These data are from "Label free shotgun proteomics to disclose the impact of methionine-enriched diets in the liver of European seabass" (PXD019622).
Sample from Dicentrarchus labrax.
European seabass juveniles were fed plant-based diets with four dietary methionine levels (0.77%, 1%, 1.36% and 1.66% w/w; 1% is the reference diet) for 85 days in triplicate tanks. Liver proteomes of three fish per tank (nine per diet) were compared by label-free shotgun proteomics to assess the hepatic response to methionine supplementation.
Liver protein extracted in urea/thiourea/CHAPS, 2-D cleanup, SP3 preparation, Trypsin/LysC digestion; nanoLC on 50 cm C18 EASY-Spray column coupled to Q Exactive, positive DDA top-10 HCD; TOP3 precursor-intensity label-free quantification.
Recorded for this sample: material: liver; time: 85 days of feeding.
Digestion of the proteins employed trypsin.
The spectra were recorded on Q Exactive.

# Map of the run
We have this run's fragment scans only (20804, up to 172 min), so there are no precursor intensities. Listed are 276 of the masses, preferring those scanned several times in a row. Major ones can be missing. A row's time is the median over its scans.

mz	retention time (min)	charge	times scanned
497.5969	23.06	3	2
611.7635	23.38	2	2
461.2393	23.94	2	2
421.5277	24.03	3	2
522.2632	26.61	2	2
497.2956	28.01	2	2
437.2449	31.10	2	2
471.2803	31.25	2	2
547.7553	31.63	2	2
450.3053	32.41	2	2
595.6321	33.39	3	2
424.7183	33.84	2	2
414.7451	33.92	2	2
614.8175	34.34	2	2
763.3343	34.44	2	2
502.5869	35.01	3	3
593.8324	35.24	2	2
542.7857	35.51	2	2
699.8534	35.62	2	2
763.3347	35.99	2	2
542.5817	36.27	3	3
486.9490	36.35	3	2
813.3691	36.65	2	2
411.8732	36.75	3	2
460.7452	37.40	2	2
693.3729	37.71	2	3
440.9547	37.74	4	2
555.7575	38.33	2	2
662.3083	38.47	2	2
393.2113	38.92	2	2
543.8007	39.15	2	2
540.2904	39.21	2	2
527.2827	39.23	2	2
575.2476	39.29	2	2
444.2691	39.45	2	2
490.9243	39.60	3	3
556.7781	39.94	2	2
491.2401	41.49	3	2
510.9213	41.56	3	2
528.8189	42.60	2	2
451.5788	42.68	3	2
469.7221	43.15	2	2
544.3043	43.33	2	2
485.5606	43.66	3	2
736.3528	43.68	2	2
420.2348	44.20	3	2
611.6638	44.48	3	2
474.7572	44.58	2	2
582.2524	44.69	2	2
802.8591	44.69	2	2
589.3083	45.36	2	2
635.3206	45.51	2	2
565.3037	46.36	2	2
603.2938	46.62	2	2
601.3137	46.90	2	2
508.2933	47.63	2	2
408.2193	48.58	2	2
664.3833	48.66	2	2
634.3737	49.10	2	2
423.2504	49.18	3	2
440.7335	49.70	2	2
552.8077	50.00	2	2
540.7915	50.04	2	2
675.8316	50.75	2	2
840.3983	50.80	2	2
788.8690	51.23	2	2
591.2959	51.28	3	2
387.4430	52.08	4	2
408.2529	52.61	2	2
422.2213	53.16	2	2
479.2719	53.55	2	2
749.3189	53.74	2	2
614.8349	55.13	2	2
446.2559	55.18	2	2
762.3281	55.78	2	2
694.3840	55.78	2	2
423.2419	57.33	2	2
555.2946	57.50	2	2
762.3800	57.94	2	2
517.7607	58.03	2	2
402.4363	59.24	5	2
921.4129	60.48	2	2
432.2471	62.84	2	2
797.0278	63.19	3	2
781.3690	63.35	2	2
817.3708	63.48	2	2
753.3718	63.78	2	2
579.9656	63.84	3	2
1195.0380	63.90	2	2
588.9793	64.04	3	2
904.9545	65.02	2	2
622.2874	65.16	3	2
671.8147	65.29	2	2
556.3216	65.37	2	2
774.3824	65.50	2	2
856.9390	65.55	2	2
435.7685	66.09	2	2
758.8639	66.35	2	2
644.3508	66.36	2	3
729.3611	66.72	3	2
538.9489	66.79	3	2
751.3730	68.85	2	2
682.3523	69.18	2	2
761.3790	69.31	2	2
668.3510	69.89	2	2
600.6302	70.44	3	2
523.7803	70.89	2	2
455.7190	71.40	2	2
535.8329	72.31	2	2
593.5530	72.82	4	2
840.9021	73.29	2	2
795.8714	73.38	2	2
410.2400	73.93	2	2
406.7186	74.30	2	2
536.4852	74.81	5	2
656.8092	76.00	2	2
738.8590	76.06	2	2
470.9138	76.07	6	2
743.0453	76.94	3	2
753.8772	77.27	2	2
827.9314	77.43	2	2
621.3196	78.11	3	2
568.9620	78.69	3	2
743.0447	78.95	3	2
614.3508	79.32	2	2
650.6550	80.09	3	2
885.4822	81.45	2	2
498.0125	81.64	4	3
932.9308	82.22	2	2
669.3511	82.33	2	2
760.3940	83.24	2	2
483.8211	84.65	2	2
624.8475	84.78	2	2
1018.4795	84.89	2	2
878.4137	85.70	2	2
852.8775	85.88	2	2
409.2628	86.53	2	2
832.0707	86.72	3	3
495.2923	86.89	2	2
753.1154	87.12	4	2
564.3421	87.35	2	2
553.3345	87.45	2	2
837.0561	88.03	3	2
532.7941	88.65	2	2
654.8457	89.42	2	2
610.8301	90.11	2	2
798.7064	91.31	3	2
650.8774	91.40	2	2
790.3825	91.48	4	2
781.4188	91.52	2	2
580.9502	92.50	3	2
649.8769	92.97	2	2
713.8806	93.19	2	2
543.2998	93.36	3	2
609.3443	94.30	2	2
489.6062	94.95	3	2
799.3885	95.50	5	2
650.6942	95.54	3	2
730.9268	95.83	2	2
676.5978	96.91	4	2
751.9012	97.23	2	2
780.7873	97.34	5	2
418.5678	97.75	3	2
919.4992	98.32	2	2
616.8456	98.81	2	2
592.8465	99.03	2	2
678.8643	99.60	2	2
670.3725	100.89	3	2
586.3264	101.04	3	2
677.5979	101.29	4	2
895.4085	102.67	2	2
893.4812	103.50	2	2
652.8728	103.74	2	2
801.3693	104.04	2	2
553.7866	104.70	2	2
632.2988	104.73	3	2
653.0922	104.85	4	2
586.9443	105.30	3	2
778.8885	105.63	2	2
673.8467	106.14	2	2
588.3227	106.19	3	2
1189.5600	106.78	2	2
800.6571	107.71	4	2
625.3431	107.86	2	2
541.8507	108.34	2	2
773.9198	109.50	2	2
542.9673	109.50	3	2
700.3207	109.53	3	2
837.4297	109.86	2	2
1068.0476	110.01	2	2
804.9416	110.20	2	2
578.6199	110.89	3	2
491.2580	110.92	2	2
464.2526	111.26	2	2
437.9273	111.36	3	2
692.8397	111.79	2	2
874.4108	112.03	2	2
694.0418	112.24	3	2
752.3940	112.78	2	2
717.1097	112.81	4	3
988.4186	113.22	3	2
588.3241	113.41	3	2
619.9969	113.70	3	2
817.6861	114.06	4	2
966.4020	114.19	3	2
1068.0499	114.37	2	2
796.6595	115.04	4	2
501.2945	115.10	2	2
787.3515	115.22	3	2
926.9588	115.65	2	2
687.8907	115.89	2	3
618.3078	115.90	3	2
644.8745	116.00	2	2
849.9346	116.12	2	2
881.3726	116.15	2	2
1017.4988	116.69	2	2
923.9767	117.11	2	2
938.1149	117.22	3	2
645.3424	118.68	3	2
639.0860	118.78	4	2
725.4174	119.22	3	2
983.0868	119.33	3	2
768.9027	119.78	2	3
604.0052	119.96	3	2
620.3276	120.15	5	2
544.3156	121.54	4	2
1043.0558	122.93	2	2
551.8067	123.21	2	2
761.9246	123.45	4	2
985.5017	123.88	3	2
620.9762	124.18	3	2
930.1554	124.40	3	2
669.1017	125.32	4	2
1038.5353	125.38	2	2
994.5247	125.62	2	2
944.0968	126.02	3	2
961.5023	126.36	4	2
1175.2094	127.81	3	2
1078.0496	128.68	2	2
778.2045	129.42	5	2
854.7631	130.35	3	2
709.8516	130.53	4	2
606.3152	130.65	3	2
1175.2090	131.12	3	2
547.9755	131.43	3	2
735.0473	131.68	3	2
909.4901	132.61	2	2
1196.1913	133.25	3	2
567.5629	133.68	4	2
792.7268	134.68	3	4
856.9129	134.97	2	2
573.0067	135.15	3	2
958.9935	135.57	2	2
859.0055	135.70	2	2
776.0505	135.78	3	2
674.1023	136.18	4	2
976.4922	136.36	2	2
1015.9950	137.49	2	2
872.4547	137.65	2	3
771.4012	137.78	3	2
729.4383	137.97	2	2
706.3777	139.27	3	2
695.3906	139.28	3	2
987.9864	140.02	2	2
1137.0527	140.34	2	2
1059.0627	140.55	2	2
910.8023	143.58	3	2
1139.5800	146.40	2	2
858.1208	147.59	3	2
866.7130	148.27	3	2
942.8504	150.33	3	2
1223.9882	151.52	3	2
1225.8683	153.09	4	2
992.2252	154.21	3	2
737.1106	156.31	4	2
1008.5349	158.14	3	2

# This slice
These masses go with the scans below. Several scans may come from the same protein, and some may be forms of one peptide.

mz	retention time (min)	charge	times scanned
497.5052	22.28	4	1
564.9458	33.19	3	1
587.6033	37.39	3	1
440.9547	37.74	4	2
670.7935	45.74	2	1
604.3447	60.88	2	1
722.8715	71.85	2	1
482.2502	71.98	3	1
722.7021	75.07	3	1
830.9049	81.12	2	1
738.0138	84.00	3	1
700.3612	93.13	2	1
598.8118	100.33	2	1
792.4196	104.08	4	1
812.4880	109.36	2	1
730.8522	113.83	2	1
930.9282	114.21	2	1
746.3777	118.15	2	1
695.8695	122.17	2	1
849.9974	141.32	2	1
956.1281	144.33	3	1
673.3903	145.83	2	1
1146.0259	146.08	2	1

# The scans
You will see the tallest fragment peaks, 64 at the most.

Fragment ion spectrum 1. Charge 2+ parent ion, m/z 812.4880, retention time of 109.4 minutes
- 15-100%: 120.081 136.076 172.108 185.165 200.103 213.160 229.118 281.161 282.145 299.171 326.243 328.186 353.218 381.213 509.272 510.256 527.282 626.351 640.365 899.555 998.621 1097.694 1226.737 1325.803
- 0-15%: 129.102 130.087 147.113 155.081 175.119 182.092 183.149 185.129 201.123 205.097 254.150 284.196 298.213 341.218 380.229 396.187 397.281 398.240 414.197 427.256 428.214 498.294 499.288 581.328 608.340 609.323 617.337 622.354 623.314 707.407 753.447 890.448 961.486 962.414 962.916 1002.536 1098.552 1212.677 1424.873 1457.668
Peptide candidates:
  QAVVEVVPSASALIIK: 90%
Fragment annotation: 899.555 = y9+; 299.171 = b3+; 527.282 = b5+; 200.103 = b2+; 998.621 = y10+; 509.272 = b5-H2O+; 1097.694 = y11+; 1325.803 = y13+; 1226.737 = y12+; 381.213 = b4-NH3+; 229.118 = int VE; 626.351 = b6+; 510.256 = b5-NH3+; 328.186 = int VVE; 282.145 = b3-NH3+; 172.108 = a2+; 281.161 = b3-H2O+; 129.102 = y1-H2O+; 182.092 = b2-H2O+; 608.340 = b6-H2O+; 147.113 = y1+; 414.197 = int PSASA; 398.240 = b4+; 380.229 = b4-H2O+; 427.256 = int VVEV; 298.213 = int ALI; 499.288 = a5+; 609.323 = b6-NH3+; 1424.873 = y14+; 130.087 = y1-NH3+; 185.129 = int AL; 707.407 = b7-H2O+; 201.123 = int VE-CO

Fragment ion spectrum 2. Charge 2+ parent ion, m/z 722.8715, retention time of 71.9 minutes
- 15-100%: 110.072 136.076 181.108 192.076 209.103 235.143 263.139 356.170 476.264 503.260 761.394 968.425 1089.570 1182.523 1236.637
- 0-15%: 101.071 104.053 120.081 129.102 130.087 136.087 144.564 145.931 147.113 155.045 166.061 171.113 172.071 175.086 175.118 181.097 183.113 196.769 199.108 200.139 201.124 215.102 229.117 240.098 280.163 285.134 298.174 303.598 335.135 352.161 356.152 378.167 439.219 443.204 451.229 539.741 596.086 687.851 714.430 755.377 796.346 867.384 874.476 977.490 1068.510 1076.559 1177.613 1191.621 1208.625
Peptide candidates:
  AHFSQLAVDAVMR: 99%
Fragment annotation: 209.103 = b2+; 1236.637 = y11+; 1089.570 = y10+; 110.072 = imm. H; 356.170 = b3+; 181.108 = a2+; 476.264 = y4+; 761.394 = y7+; 171.113 = int AV; 874.476 = y8+; 175.118 = y1+; 215.102 = int VD; 120.081 = imm. F; 443.204 = b4+; 101.071 = imm. Q; 104.053 = imm. M; 755.377 = b7+; 285.134 = int HF

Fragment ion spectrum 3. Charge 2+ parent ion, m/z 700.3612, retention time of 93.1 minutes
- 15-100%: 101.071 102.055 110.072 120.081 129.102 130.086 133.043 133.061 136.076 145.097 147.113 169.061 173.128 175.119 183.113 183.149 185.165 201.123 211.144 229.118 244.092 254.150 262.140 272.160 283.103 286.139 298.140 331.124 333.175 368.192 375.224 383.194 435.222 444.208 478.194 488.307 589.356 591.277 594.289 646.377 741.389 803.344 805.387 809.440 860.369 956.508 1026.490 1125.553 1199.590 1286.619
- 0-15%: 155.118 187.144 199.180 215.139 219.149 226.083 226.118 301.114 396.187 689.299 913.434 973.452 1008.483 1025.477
Peptide candidates:
  LSDQFYGTLIDK: 99%
Fragment annotation: 809.440 = y7+; 646.377 = y6+; 956.508 = y8+; 120.081 = imm. F; 201.123 = b2+; 136.076 = imm. Y; 173.128 = a2+; 129.102 = y1-H2O+; 375.224 = y3+; 262.140 = y2+; 147.113 = y1+; 101.071 = imm. Q; 244.092 = int DQ; 130.086 = y1-NH3+; 488.307 = y4+; 1199.590 = y10+; 1286.619 = y11+; 183.113 = b2-H2O+; 298.140 = b3-H2O+; 254.150 = int GTL-H2O; 478.194 = int SDQF; 229.118 = int ID; 444.208 = b4+; 591.277 = b5+; 331.124 = int SDQ; 272.160 = int GTL; 435.222 = int YGTL; 589.356 = y5+; 187.144 = int TL-CO; 215.139 = int TL

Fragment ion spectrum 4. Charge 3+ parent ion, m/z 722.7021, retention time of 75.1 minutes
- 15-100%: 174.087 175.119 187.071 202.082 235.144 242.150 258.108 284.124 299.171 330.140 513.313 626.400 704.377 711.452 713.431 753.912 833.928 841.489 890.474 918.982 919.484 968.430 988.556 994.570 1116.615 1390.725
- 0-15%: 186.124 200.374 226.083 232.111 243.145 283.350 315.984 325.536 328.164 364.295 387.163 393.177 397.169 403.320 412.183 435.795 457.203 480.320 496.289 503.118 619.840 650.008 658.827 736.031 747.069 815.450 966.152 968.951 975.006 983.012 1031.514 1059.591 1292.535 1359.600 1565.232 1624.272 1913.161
Peptide candidates:
  NSQGLC[Carbamidomethyl]VPC[Carbamidomethyl]RPGEPGLLVGR: 90%
Fragment annotation: 919.484 = y17++ 13C; 704.377 = y13++; 918.982 = y17++; 833.928 = y15++; 711.452 = y7+; 994.570 = y10+; 175.119 = y1+; 753.912 = y14++; 174.087 = a2+; 330.140 = b3+; 1390.725 = y13-NH3+; 284.124 = int PGE; 202.082 = b2+; 299.171 = int QGL; 890.474 = y16++; 387.163 = b4+; 983.012 = y18++; 480.320 = int PGLLV

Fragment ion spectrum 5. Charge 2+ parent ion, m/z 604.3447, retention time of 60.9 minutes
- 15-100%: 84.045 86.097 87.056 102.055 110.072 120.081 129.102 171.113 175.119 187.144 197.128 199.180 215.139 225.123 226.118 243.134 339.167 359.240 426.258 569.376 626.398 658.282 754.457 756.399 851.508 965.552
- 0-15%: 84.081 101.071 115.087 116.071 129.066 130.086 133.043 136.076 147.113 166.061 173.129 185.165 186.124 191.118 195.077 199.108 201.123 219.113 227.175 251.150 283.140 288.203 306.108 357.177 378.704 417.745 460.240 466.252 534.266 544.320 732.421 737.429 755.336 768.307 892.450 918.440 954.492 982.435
Peptide candidates: none found

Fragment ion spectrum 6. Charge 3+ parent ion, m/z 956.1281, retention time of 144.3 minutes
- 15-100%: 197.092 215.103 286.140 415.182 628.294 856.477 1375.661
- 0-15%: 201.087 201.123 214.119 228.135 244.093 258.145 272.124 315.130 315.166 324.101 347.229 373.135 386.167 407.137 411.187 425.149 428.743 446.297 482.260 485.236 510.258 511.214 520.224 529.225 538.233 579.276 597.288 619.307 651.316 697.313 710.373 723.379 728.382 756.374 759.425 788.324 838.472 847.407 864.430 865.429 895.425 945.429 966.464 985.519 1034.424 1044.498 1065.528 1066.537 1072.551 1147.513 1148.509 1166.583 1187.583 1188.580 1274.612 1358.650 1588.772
Peptide candidates:
  [Acetyl]-TAAENVC[Carbamidomethyl]YTLINVTSDSEPPSEVSLK: 99%
Fragment annotation: 856.477 = y8+; 197.092 = b2-H2O+; 628.294 = b6+; 286.140 = b3+; 415.182 = b4+; 1375.661 = y13+; 215.103 = b2+; 529.225 = b5+; 1274.612 = y12+; 759.425 = y7+; 1072.551 = y10+; 347.229 = y3+; 428.743 = y8++; 411.187 = int SEPP; 201.087 = int AE; 272.124 = int AAE; 510.258 = int PPSEV; 258.145 = a3+; 1188.580 = y11+ 13C; 1187.583 = y11+; 407.137 = int C[Carbamidomethyl]YT-H2O; 1588.772 = y15+; 214.119 = int NV; 985.519 = y9+; 315.130 = int AEN; 228.135 = int IN; 425.149 = int C[Carbamidomethyl]YT; 1034.424 = b9-H2O+; 838.472 = y8-H2O+; 446.297 = y4+; 597.288 = int PPSEVS; 788.324 = b7+; 201.123 = int VT; 538.233 = int C[Carbamidomethyl]YTL; 324.101 = int C[Carbamidomethyl]Y; 1148.509 = b10-H2O+ 13C; 1147.513 = b10-H2O+; 315.166 = int NVT; 386.167 = int AAEN; 244.093 = int EN; 511.214 = b5-H2O+

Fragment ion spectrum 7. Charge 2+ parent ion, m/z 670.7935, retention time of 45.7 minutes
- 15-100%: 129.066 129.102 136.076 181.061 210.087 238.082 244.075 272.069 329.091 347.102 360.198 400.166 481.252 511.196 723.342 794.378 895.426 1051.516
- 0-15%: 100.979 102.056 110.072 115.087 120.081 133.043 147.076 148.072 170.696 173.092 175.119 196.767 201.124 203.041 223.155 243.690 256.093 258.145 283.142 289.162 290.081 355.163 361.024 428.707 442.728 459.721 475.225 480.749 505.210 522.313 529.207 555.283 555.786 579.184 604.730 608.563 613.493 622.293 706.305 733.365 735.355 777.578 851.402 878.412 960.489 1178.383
Peptide candidates:
  EC[Carbamidomethyl]GVTATFDANR: 90%
Fragment annotation: 895.426 = y8+; 329.091 = b3-H2O+; 794.378 = y7+; 360.198 = y3+; 723.342 = y6+; 272.069 = b2-H2O+; 1051.516 = y10+; 347.102 = b3+; 622.293 = y5+; 175.119 = y1+; 290.081 = b2+; 120.081 = imm. F; 475.225 = y4+; 289.162 = y2+; 102.056 = a1+; 529.207 = b5-H2O+; 173.092 = int TA; 258.145 = int GVT; 201.124 = int VT; 133.043 = imm. C(cam)

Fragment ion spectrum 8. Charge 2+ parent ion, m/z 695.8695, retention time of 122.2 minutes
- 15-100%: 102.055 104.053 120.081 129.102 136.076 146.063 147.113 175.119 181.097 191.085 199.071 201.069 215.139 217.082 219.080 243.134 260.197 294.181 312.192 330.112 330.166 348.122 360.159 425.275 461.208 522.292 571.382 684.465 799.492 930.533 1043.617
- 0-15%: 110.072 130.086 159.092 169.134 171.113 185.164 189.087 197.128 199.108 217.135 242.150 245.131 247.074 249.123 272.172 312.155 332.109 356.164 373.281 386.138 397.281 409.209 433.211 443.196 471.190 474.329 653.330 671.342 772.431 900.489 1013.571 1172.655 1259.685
Peptide candidates:
  MSELMDLPTIIK: 99%
Fragment annotation: 571.382 = y5+; 330.112 = b3-H2O+; 104.053 = imm. M; 930.533 = y8+; 799.492 = y7+; 348.122 = b3+; 684.465 = y6+; 201.069 = b2-H2O+; 102.055 = imm. E; 191.085 = a2+; 312.192 = int LPT; 219.080 = b2+; 330.166 = int SEL; 1043.617 = y9+; 147.113 = y1+; 217.082 = int SE; 260.197 = y2+; 129.102 = y1-H2O+; 215.139 = int TI; 425.275 = int LPTI; 461.208 = b4+; 243.134 = int EL; 294.181 = int LPT-H2O; 181.097 = int PT-H2O; 360.159 = int LMD; 199.071 = int SE-H2O; 130.086 = y1-NH3+; 373.281 = y3+; 199.108 = int PT; 312.155 = int SEL-H2O; 217.135 = int LM-CO; 1172.655 = y10+; 1259.685 = y11+; 197.128 = int TI-H2O; 443.196 = b4-H2O+; 433.211 = a4+; 474.329 = y4+; 245.131 = int LM; 189.087 = int SE-CO; 171.113 = int PT-CO; 247.074 = int MD

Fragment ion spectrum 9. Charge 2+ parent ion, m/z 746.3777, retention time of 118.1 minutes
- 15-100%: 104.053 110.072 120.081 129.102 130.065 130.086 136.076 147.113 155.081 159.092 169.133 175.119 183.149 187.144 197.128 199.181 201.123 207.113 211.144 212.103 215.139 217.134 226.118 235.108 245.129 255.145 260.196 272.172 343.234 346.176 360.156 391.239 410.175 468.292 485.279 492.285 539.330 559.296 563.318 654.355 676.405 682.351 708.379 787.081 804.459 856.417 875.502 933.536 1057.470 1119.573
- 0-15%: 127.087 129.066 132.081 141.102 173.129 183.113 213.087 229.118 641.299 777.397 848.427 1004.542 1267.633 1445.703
Peptide candidates:
  AGPFDEAQIATMLK: 99%
Fragment annotation: 120.081 = imm. F; 129.102 = y1-H2O+; 147.113 = y1+; 1119.573 = y10+; 875.502 = y8+; 492.285 = y4+; 360.156 = int PFD; 226.118 = b3+; 130.086 = y1-NH3+; 260.196 = y2+; 682.351 = y12++; 104.053 = imm. M; 563.318 = y5+; 804.459 = y7+; 346.176 = int TML; 676.405 = y6+; 391.239 = y3+; 1004.542 = y9+; 129.066 = b2+

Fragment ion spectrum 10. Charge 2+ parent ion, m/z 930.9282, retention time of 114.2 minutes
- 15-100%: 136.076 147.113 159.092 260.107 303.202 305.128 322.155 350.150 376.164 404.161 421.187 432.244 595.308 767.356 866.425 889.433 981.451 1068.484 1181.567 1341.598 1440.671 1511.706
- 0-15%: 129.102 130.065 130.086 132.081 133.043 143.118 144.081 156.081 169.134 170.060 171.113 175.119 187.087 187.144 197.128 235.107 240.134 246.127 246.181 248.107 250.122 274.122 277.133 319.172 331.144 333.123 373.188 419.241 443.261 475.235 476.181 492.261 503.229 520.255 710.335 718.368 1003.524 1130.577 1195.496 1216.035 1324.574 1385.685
Peptide candidates:
  WYAVC[Carbamidomethyl]LSDVGDYEGVK: 99%
Fragment annotation: 322.155 = a2+; 421.187 = b3+; 350.150 = b2+; 1341.598 = y12+; 1068.484 = y10+; 767.356 = y7+; 866.425 = y8+; 595.308 = y5+; 1181.567 = y11+; 159.092 = imm. W; 136.076 = imm. Y; 1511.706 = y14+; 1440.671 = y13+; 303.202 = y3+; 981.451 = y9+; 260.107 = int VC[Carbamidomethyl]; 147.113 = y1+; 432.244 = y4+; 331.144 = int AVC[Carbamidomethyl]; 246.127 = int C[Carbamidomethyl]L-CO; 129.102 = y1-H2O+; 235.107 = int YA; 130.086 = y1-NH3+; 133.043 = imm. C(cam); 492.261 = a4+; 710.335 = y6+; 1324.574 = y12-NH3+; 274.122 = int C[Carbamidomethyl]L; 143.118 = int AV-CO; 520.255 = b4+; 171.113 = int AV; 373.188 = int VC[Carbamidomethyl]L; 476.181 = int C[Carbamidomethyl]LSD; 246.181 = y2+

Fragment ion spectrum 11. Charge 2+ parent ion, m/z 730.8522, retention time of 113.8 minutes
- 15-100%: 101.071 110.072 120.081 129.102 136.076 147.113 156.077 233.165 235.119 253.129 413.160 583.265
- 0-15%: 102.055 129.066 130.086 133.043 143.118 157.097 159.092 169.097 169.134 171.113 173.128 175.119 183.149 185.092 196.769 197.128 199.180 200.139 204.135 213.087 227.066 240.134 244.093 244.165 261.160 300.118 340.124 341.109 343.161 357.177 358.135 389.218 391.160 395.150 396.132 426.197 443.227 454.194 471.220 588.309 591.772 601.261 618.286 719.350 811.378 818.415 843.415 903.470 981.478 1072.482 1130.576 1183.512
Peptide candidates: no peptide assigned

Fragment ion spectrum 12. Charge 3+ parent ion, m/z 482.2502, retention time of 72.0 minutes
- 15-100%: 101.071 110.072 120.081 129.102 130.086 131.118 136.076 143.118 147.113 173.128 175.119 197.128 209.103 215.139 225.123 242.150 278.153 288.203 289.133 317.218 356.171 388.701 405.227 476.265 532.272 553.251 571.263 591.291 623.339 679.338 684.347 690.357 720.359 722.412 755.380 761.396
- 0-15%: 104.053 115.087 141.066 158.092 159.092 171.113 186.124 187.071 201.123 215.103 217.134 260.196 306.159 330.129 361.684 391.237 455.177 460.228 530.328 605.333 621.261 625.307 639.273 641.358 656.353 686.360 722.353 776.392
Same neutral mass as scan 2, at another charge and at about the same time. Shared peaks include that scan's b2+, b3+, b7+, y1+, y4+ and y7+.
Peptide candidates:
  AHFSQLAVDAVMR: 99%
Fragment annotation: 120.081 = imm. F; 591.291 = y5+; 476.265 = y4+; 690.357 = y6+; 110.072 = imm. H; 571.263 = b5+; 684.347 = b6+; 175.119 = y1+; 209.103 = b2+; 242.150 = int QL; 755.380 = b7+; 405.227 = y3+; 761.396 = y7+; 356.171 = b3+; 553.251 = b5-H2O+; 101.071 = imm. Q; 289.133 = y2-NH3+; 143.118 = int AV-CO; 187.071 = int DA; 306.159 = y2+; 215.103 = int VD; 656.353 = a6+; 158.092 = y1-NH3+; 171.113 = int AV; 104.053 = imm. M

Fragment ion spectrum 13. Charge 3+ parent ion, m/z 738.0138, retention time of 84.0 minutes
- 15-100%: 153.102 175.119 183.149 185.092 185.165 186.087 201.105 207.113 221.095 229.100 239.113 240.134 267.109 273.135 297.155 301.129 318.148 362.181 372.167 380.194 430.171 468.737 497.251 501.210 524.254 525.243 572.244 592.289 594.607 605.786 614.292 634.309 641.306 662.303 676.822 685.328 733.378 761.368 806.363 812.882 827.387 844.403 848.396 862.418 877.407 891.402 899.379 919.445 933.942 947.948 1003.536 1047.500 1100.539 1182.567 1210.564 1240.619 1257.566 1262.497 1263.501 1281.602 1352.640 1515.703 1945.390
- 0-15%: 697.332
Peptide candidates:
  [Gln->pyro-Glu]-QIYHHVTGQYAAYHELPMA: 99%
Fragment annotation: 318.148 = y3+; 662.303 = b5+; 201.105 = int PM-CO; 891.402 = b15++; 761.368 = b6+; 947.948 = b16++; 229.100 = int PM; 1515.703 = b13+; 524.254 = b9++; 525.243 = b4+; 1352.640 = b12+; 1047.500 = b9+; 634.309 = a5+; 221.095 = y2+; 501.210 = int AYHE; 267.109 = int HE; 1182.567 = a10+; 430.171 = int YHE; 497.251 = a4+; 676.822 = b12++; 301.129 = int YH; 1281.602 = b11+; 733.378 = a6+; 641.306 = b11++; 362.181 = int HEL-H2O; 919.445 = b8+; 605.786 = b10++; 862.418 = b7+; 380.194 = int HEL; 186.087 = int GQ; 1210.564 = b10+; 207.113 = b2-H2O+; 372.167 = int AYH; 273.135 = int YH-CO; 239.113 = int HE-CO; 844.403 = y15++; 697.332 = y6+

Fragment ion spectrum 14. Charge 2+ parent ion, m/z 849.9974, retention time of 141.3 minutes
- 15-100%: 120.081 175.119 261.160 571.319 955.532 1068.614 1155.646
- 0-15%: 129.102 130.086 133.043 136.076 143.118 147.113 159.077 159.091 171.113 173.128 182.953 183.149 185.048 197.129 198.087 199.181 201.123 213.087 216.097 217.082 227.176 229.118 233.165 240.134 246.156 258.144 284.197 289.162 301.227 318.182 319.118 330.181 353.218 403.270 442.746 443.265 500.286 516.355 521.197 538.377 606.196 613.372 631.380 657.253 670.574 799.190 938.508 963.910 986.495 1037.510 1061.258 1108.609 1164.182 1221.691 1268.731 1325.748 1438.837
Peptide candidates:
  FLLGLSLPTNQNLLR: 99%
Fragment annotation: 955.532 = y8+; 120.081 = imm. F; 1155.646 = y10+; 261.160 = b2+; 1068.614 = y9+; 175.119 = y1+; 233.165 = a2+; 1325.748 = y12+; 613.372 = b6-H2O+; 258.144 = int GLS; 1438.837 = y13+; 1268.731 = y11+; 173.128 = int LS-CO; 171.113 = int LG; 201.123 = int LS; 284.197 = int LLG; 199.181 = int LL-CO; 938.508 = y8-NH3+; 240.134 = int GLS-H2O; 198.087 = int TN-H2O; 631.380 = b6+; 216.097 = int TN; 143.118 = int LG-CO; 227.176 = int LL

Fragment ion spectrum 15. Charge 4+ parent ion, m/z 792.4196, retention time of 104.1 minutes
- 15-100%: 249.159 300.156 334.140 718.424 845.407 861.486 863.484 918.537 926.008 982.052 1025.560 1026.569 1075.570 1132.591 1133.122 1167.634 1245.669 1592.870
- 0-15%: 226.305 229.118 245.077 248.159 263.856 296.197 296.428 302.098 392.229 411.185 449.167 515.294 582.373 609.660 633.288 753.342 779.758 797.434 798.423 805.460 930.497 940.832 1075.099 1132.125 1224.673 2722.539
Peptide candidates:
  SIFGEDALANVSIEKPIHLGPDAPVNGHIR: 90%
Fragment annotation: 1132.591 = y11+; 863.484 = y8+; 1075.570 = y10+; 1245.669 = y12+; 1025.560 = y19++; 334.140 = int FGE; 300.156 = int DAL; 1167.634 = y22++; 1592.870 = y15+; 982.052 = y18++; 449.167 = int FGED; 1075.099 = y20++; 1132.125 = y21++; 302.098 = int GED; 245.077 = int ED

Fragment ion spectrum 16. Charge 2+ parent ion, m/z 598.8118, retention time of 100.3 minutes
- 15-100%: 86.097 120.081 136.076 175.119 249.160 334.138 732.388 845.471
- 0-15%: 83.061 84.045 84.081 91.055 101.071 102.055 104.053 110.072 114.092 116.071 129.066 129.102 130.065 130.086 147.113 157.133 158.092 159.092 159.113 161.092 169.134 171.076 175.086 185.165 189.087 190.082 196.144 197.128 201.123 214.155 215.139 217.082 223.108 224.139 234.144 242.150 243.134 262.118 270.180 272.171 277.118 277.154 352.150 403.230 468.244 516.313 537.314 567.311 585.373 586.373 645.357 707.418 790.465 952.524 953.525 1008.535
Peptide candidates:
  TSYLSELIDR: 99%
Fragment annotation: 136.076 = imm. Y; 86.097 = imm. L/I; 732.388 = y6+; 175.119 = y1+; 845.471 = y7+; 249.160 = int YL-CO; 334.138 = b3-H2O+; 516.313 = y4+; 161.092 = a2+; 1008.535 = y8+; 645.357 = y5+; 189.087 = b2+; 84.045 = imm. E-H2O; 102.055 = imm. E; 352.150 = b3+; 201.123 = int LS; 403.230 = y3+; 277.154 = int YL; 158.092 = y1-NH3+; 215.139 = int EL-CO; 171.076 = b2-H2O+; 217.082 = int SE; 243.134 = int EL

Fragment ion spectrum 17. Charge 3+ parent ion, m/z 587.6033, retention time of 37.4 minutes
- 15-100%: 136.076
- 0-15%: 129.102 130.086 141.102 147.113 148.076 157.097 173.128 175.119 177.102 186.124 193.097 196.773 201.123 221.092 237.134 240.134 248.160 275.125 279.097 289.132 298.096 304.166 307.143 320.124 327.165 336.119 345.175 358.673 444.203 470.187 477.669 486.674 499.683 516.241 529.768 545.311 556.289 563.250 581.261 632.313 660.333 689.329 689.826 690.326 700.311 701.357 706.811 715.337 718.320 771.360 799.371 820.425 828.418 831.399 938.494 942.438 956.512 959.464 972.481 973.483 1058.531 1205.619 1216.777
Peptide candidates:
  YGYDGFVQLHHHC[Carbamidomethyl]K: 99%
Fragment annotation: 136.076 = imm. Y; 221.092 = b2+; 193.097 = a2+; 444.203 = y3+; 307.143 = y2+; 129.102 = y1-H2O+; 718.320 = y5+; 581.261 = y4+; 799.371 = y13++; 320.124 = int DGF; 130.086 = y1-NH3+; 959.464 = y7+; 289.132 = y2-H2O+; 942.438 = y7-NH3+; 690.326 = y11++ 13C2; 279.097 = int YD; 275.125 = int HH; 689.826 = y11++ 13C; 529.768 = y8++; 298.096 = int HC[Carbamidomethyl]; 689.329 = y11++; 336.119 = int GYD; 831.399 = y6+; 304.166 = int GFV; 147.113 = y1+; 1058.531 = y8+; 563.250 = y4-H2O+

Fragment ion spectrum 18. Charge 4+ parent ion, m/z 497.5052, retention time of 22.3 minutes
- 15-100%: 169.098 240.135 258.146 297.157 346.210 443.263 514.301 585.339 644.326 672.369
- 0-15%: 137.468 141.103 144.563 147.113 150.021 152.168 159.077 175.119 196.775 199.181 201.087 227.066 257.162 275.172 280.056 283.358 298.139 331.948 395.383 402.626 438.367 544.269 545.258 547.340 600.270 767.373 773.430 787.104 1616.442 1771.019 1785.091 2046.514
Peptide candidates:
  KETGEVKAEDEVSAAPAQK: 99%
Fragment annotation: 443.263 = y4+; 672.369 = y7+; 297.157 = int PAQ; 514.301 = y5+; 258.146 = b2+; 585.339 = y6+; 169.098 = int AP; 644.326 = b6+; 240.135 = b2-H2O+; 346.210 = y3+; 545.258 = b5+; 159.077 = int TG; 257.162 = y2-H2O+; 201.087 = int AE; 147.113 = y1+; 141.103 = int AP-CO; 275.172 = y2+; 544.269 = b10++

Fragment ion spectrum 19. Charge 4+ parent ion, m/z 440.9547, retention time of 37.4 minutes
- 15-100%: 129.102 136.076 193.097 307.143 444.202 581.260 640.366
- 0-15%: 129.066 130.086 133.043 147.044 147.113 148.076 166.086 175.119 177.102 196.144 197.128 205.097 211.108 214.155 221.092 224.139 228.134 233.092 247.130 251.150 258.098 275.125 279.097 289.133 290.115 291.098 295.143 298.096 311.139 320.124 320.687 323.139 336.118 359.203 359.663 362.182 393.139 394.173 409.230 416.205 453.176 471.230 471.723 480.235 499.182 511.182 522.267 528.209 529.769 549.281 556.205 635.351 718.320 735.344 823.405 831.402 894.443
The same neutral mass as scan 17, in a different charge state and at about the same time. The peaks in common include that scan's b2+, y1+, y2+, y3+, y4+, y5+, y6+ and y8++.
Peptide candidates:
  YGYDGFVQLHHHC[Carbamidomethyl]K: 99%
Fragment annotation: 136.076 = imm. Y; 193.097 = a2+; 444.202 = y3+; 581.260 = y4+; 129.102 = y1-H2O+; 307.143 = y2+; 471.723 = y7-NH3++; 275.125 = int HH; 130.086 = y1-NH3+; 221.092 = b2+; 228.134 = int VQ; 718.320 = y5+; 529.769 = y8++; 147.113 = y1+; 298.096 = int HC[Carbamidomethyl]; 336.118 = int GYD; 831.402 = y6+; 290.115 = y2-NH3+; 205.097 = int GF; 320.124 = int DGF; 416.205 = y6++; 393.139 = int GYDG; 251.150 = int LH; 556.205 = b5+; 177.102 = int GF-CO; 133.043 = imm. C(cam); 359.663 = y5++; 279.097 = int YD; 289.133 = y2-H2O+; 528.209 = a5+; 247.130 = int HH-CO; 499.182 = b4+; 480.235 = y7++

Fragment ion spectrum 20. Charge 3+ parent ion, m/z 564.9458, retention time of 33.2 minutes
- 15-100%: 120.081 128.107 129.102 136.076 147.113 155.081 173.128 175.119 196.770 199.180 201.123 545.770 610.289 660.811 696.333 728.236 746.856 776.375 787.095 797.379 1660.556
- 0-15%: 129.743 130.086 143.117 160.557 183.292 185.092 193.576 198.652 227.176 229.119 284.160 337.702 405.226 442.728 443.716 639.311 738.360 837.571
Peptide candidates:
  VTTATEAAEREEVMR: 99%
Fragment annotation: 746.856 = y13++; 173.128 = a2+; 696.333 = y12++; 797.379 = y14++; 660.811 = y11++; 201.123 = b2+; 175.119 = y1+; 545.770 = y9++; 610.289 = y10++; 284.160 = b3-H2O+; 405.226 = y3+; 229.119 = int EV

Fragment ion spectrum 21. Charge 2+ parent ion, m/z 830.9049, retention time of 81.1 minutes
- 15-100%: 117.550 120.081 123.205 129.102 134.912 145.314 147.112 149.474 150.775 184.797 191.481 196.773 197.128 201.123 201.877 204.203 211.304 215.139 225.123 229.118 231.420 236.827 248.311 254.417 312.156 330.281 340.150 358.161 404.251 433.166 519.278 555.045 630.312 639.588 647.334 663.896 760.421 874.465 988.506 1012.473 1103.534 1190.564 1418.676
Peptide candidates:
  ELDLSDNNLQDSGLK: 99%
Fragment annotation: 1190.564 = y11+; 215.139 = a2+; 340.150 = b3-H2O+; 225.123 = b2-H2O+; 1103.534 = y10+; 988.506 = y9+; 647.334 = y6+; 129.102 = y1-H2O+; 404.251 = y4+; 358.161 = b3+; 201.123 = int LS; 519.278 = y5+; 760.421 = y7+; 147.112 = y1+; 874.465 = y8+; 1418.676 = y13+; 630.312 = y6-NH3+; 229.118 = int LD

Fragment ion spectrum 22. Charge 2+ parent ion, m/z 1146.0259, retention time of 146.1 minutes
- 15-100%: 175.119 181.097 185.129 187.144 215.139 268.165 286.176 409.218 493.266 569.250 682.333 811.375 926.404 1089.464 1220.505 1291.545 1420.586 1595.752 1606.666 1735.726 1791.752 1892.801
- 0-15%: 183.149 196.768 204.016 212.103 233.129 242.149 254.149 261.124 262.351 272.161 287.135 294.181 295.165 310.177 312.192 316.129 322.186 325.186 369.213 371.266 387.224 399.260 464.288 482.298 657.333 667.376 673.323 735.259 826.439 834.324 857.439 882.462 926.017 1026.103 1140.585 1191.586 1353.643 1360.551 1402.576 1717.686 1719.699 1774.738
Peptide candidates:
  TLALTGQWEAMYDEIC[Carbamidomethyl]SFR: 99%
Fragment annotation: 215.139 = b2+; 286.176 = b3+; 1420.586 = y11+; 1606.666 = y12+; 1291.545 = y10+; 187.144 = a2+; 1220.505 = y9+; 1089.464 = y8+; 811.375 = y6+; 1791.752 = y14+; 1892.801 = y15+; 569.250 = y4+; 926.404 = y7+; 268.165 = b3-H2O+; 175.119 = y1+; 409.218 = y3+; 682.333 = y5+; 185.129 = int LA; 482.298 = b5-H2O+; 1402.576 = y11-H2O+; 399.260 = b4+; 1717.686 = y13-NH3+; 667.376 = b7-H2O+; 322.186 = y2+; 316.129 = int WE; 287.135 = int TGQ; 371.266 = a4+; 272.161 = int LTG; 254.149 = int LTG-H2O

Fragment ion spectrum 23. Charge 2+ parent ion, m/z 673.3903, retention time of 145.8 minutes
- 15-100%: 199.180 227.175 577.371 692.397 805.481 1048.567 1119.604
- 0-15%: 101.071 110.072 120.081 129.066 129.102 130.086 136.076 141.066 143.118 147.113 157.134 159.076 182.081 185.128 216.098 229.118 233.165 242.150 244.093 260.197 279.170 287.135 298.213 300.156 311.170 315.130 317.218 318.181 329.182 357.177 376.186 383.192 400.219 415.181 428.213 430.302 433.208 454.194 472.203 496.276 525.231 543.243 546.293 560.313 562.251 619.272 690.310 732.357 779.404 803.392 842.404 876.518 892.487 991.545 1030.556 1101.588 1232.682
Peptide candidates:
  LLAGN[Deamidated]ALDFLGLK: 99%
Fragment annotation: 199.180 = a2+; 227.175 = b2+; 1119.604 = y11+; 1048.567 = y10+; 805.481 = y7+; 577.371 = y5+; 692.397 = y6+; 876.518 = y8+; 317.218 = y3+; 991.545 = y9+; 430.302 = y4+; 157.134 = int LA-CO; 185.128 = int LA; 147.113 = y1+; 120.081 = imm. F; 242.150 = int LAG; 244.093 = int AGN[Deamidated]; 298.213 = b3+; 129.102 = y1-H2O+; 315.130 = int AGN[Deamidated]A; 129.066 = int AG; 130.086 = y1-NH3+; 318.181 = int FLG; 357.177 = int LAGN[Deamidated]; 433.208 = int DFLG; 376.186 = int LDF; 300.156 = int N[Deamidated]AL; 1101.588 = y11-H2O+; 260.197 = y2+; 415.181 = int N[Deamidated]ALD; 101.071 = int AG-CO; 496.276 = y9++; 1232.682 = y12+; 1030.556 = y10-H2O+; 229.118 = int LD

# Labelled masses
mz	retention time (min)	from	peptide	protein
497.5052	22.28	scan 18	KETGEVKAEDEVSAAPAQK	copb1
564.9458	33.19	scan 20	VTTATEAAEREEVMR	numb
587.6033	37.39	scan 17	YGYDGFVQLHHHC[Carbamidomethyl]K	acmsd
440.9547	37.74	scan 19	YGYDGFVQLHHHC[Carbamidomethyl]K	acmsd
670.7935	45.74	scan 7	EC[Carbamidomethyl]GVTATFDANR	numb
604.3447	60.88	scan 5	not assigned	-
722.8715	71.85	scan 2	AHFSQLAVDAVMR	cct2
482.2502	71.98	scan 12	AHFSQLAVDAVMR	cct2
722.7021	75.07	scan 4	NSQGLC[Carbamidomethyl]VPC[Carbamidomethyl]RPGEPGLLVGR	Arachidonate--CoA ligase (A0A8C4GS35)
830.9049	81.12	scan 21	ELDLSDNNLQDSGLK	Protein NLRC3 (A0A8P4GJJ2) (or a close relative)
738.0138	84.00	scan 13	[Gln->pyro-Glu]-QIYHHVTGQYAAYHELPMA	Deoxyribose-phosphate aldolase (A0A8P4KMP5)
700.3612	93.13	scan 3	LSDQFYGTLIDK	PDCD6
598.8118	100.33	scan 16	TSYLSELIDR	stk26
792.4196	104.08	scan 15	SIFGEDALANVSIEKPIHLGPDAPVNGHIR	copb1
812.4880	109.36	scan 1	QAVVEVVPSASALIIK	rpl12
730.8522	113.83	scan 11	not assigned	-
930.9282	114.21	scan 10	WYAVC[Carbamidomethyl]LSDVGDYEGVK	FAM82B
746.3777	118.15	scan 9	AGPFDEAQIATMLK	stk26
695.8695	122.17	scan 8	MSELMDLPTIIK	Alpha-L-fucosidase (A0A8C4H0D8)
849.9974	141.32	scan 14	FLLGLSLPTNQNLLR	Protein NLRC3 (A0A8P4GJJ2)
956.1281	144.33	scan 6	[Acetyl]-TAAENVC[Carbamidomethyl]YTLINVTSDSEPPSEVSLK	copb1
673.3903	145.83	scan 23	LLAGN[Deamidated]ALDFLGLK	acmsd
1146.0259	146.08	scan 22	TLALTGQWEAMYDEIC[Carbamidomethyl]SFR	Deoxyribose-phosphate aldolase (A0A8P4KMP5)

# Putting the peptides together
- Scans 6, 15 and 18: 3 peptides of Coatomer subunit beta (copb1, A0A8C4H7M8). These scans cover residues 2-27, 495-513 and 899-928 of its 953 residues.
- Scans 7 and 20: 2 peptides of Protein numb homolog (numb, A0A8C4GPU9). These scans cover residues 180-191 and 202-216 of its 667 residues.
- Scans 9 and 16: 2 peptides of non-specific serine/threonine protein kinase (stk26, A0A8C4EM00). These scans cover residues 114-127 and 282-291 of its 415 residues.
- Scans 13 and 22: 2 peptides of Deoxyribose-phosphate aldolase (A0A8P4KMP5). These scans cover residues 180-198 and 319-337 of its 337 residues.
- Scans 14 and 21: 2 peptides of Protein NLRC3 (A0A8P4GJJ2). These scans cover residues 659-673 and 814-828 of its 1210 residues. 1 of the peptides could also come from a close relative.
- Scans 17, 19 and 23: 2 peptides of 2-amino-3-carboxymuconate-6-semialdehyde decarboxylase (acmsd, A0A8C4F9M6). These scans cover residues 21-34 and 319-331 of its 336 residues.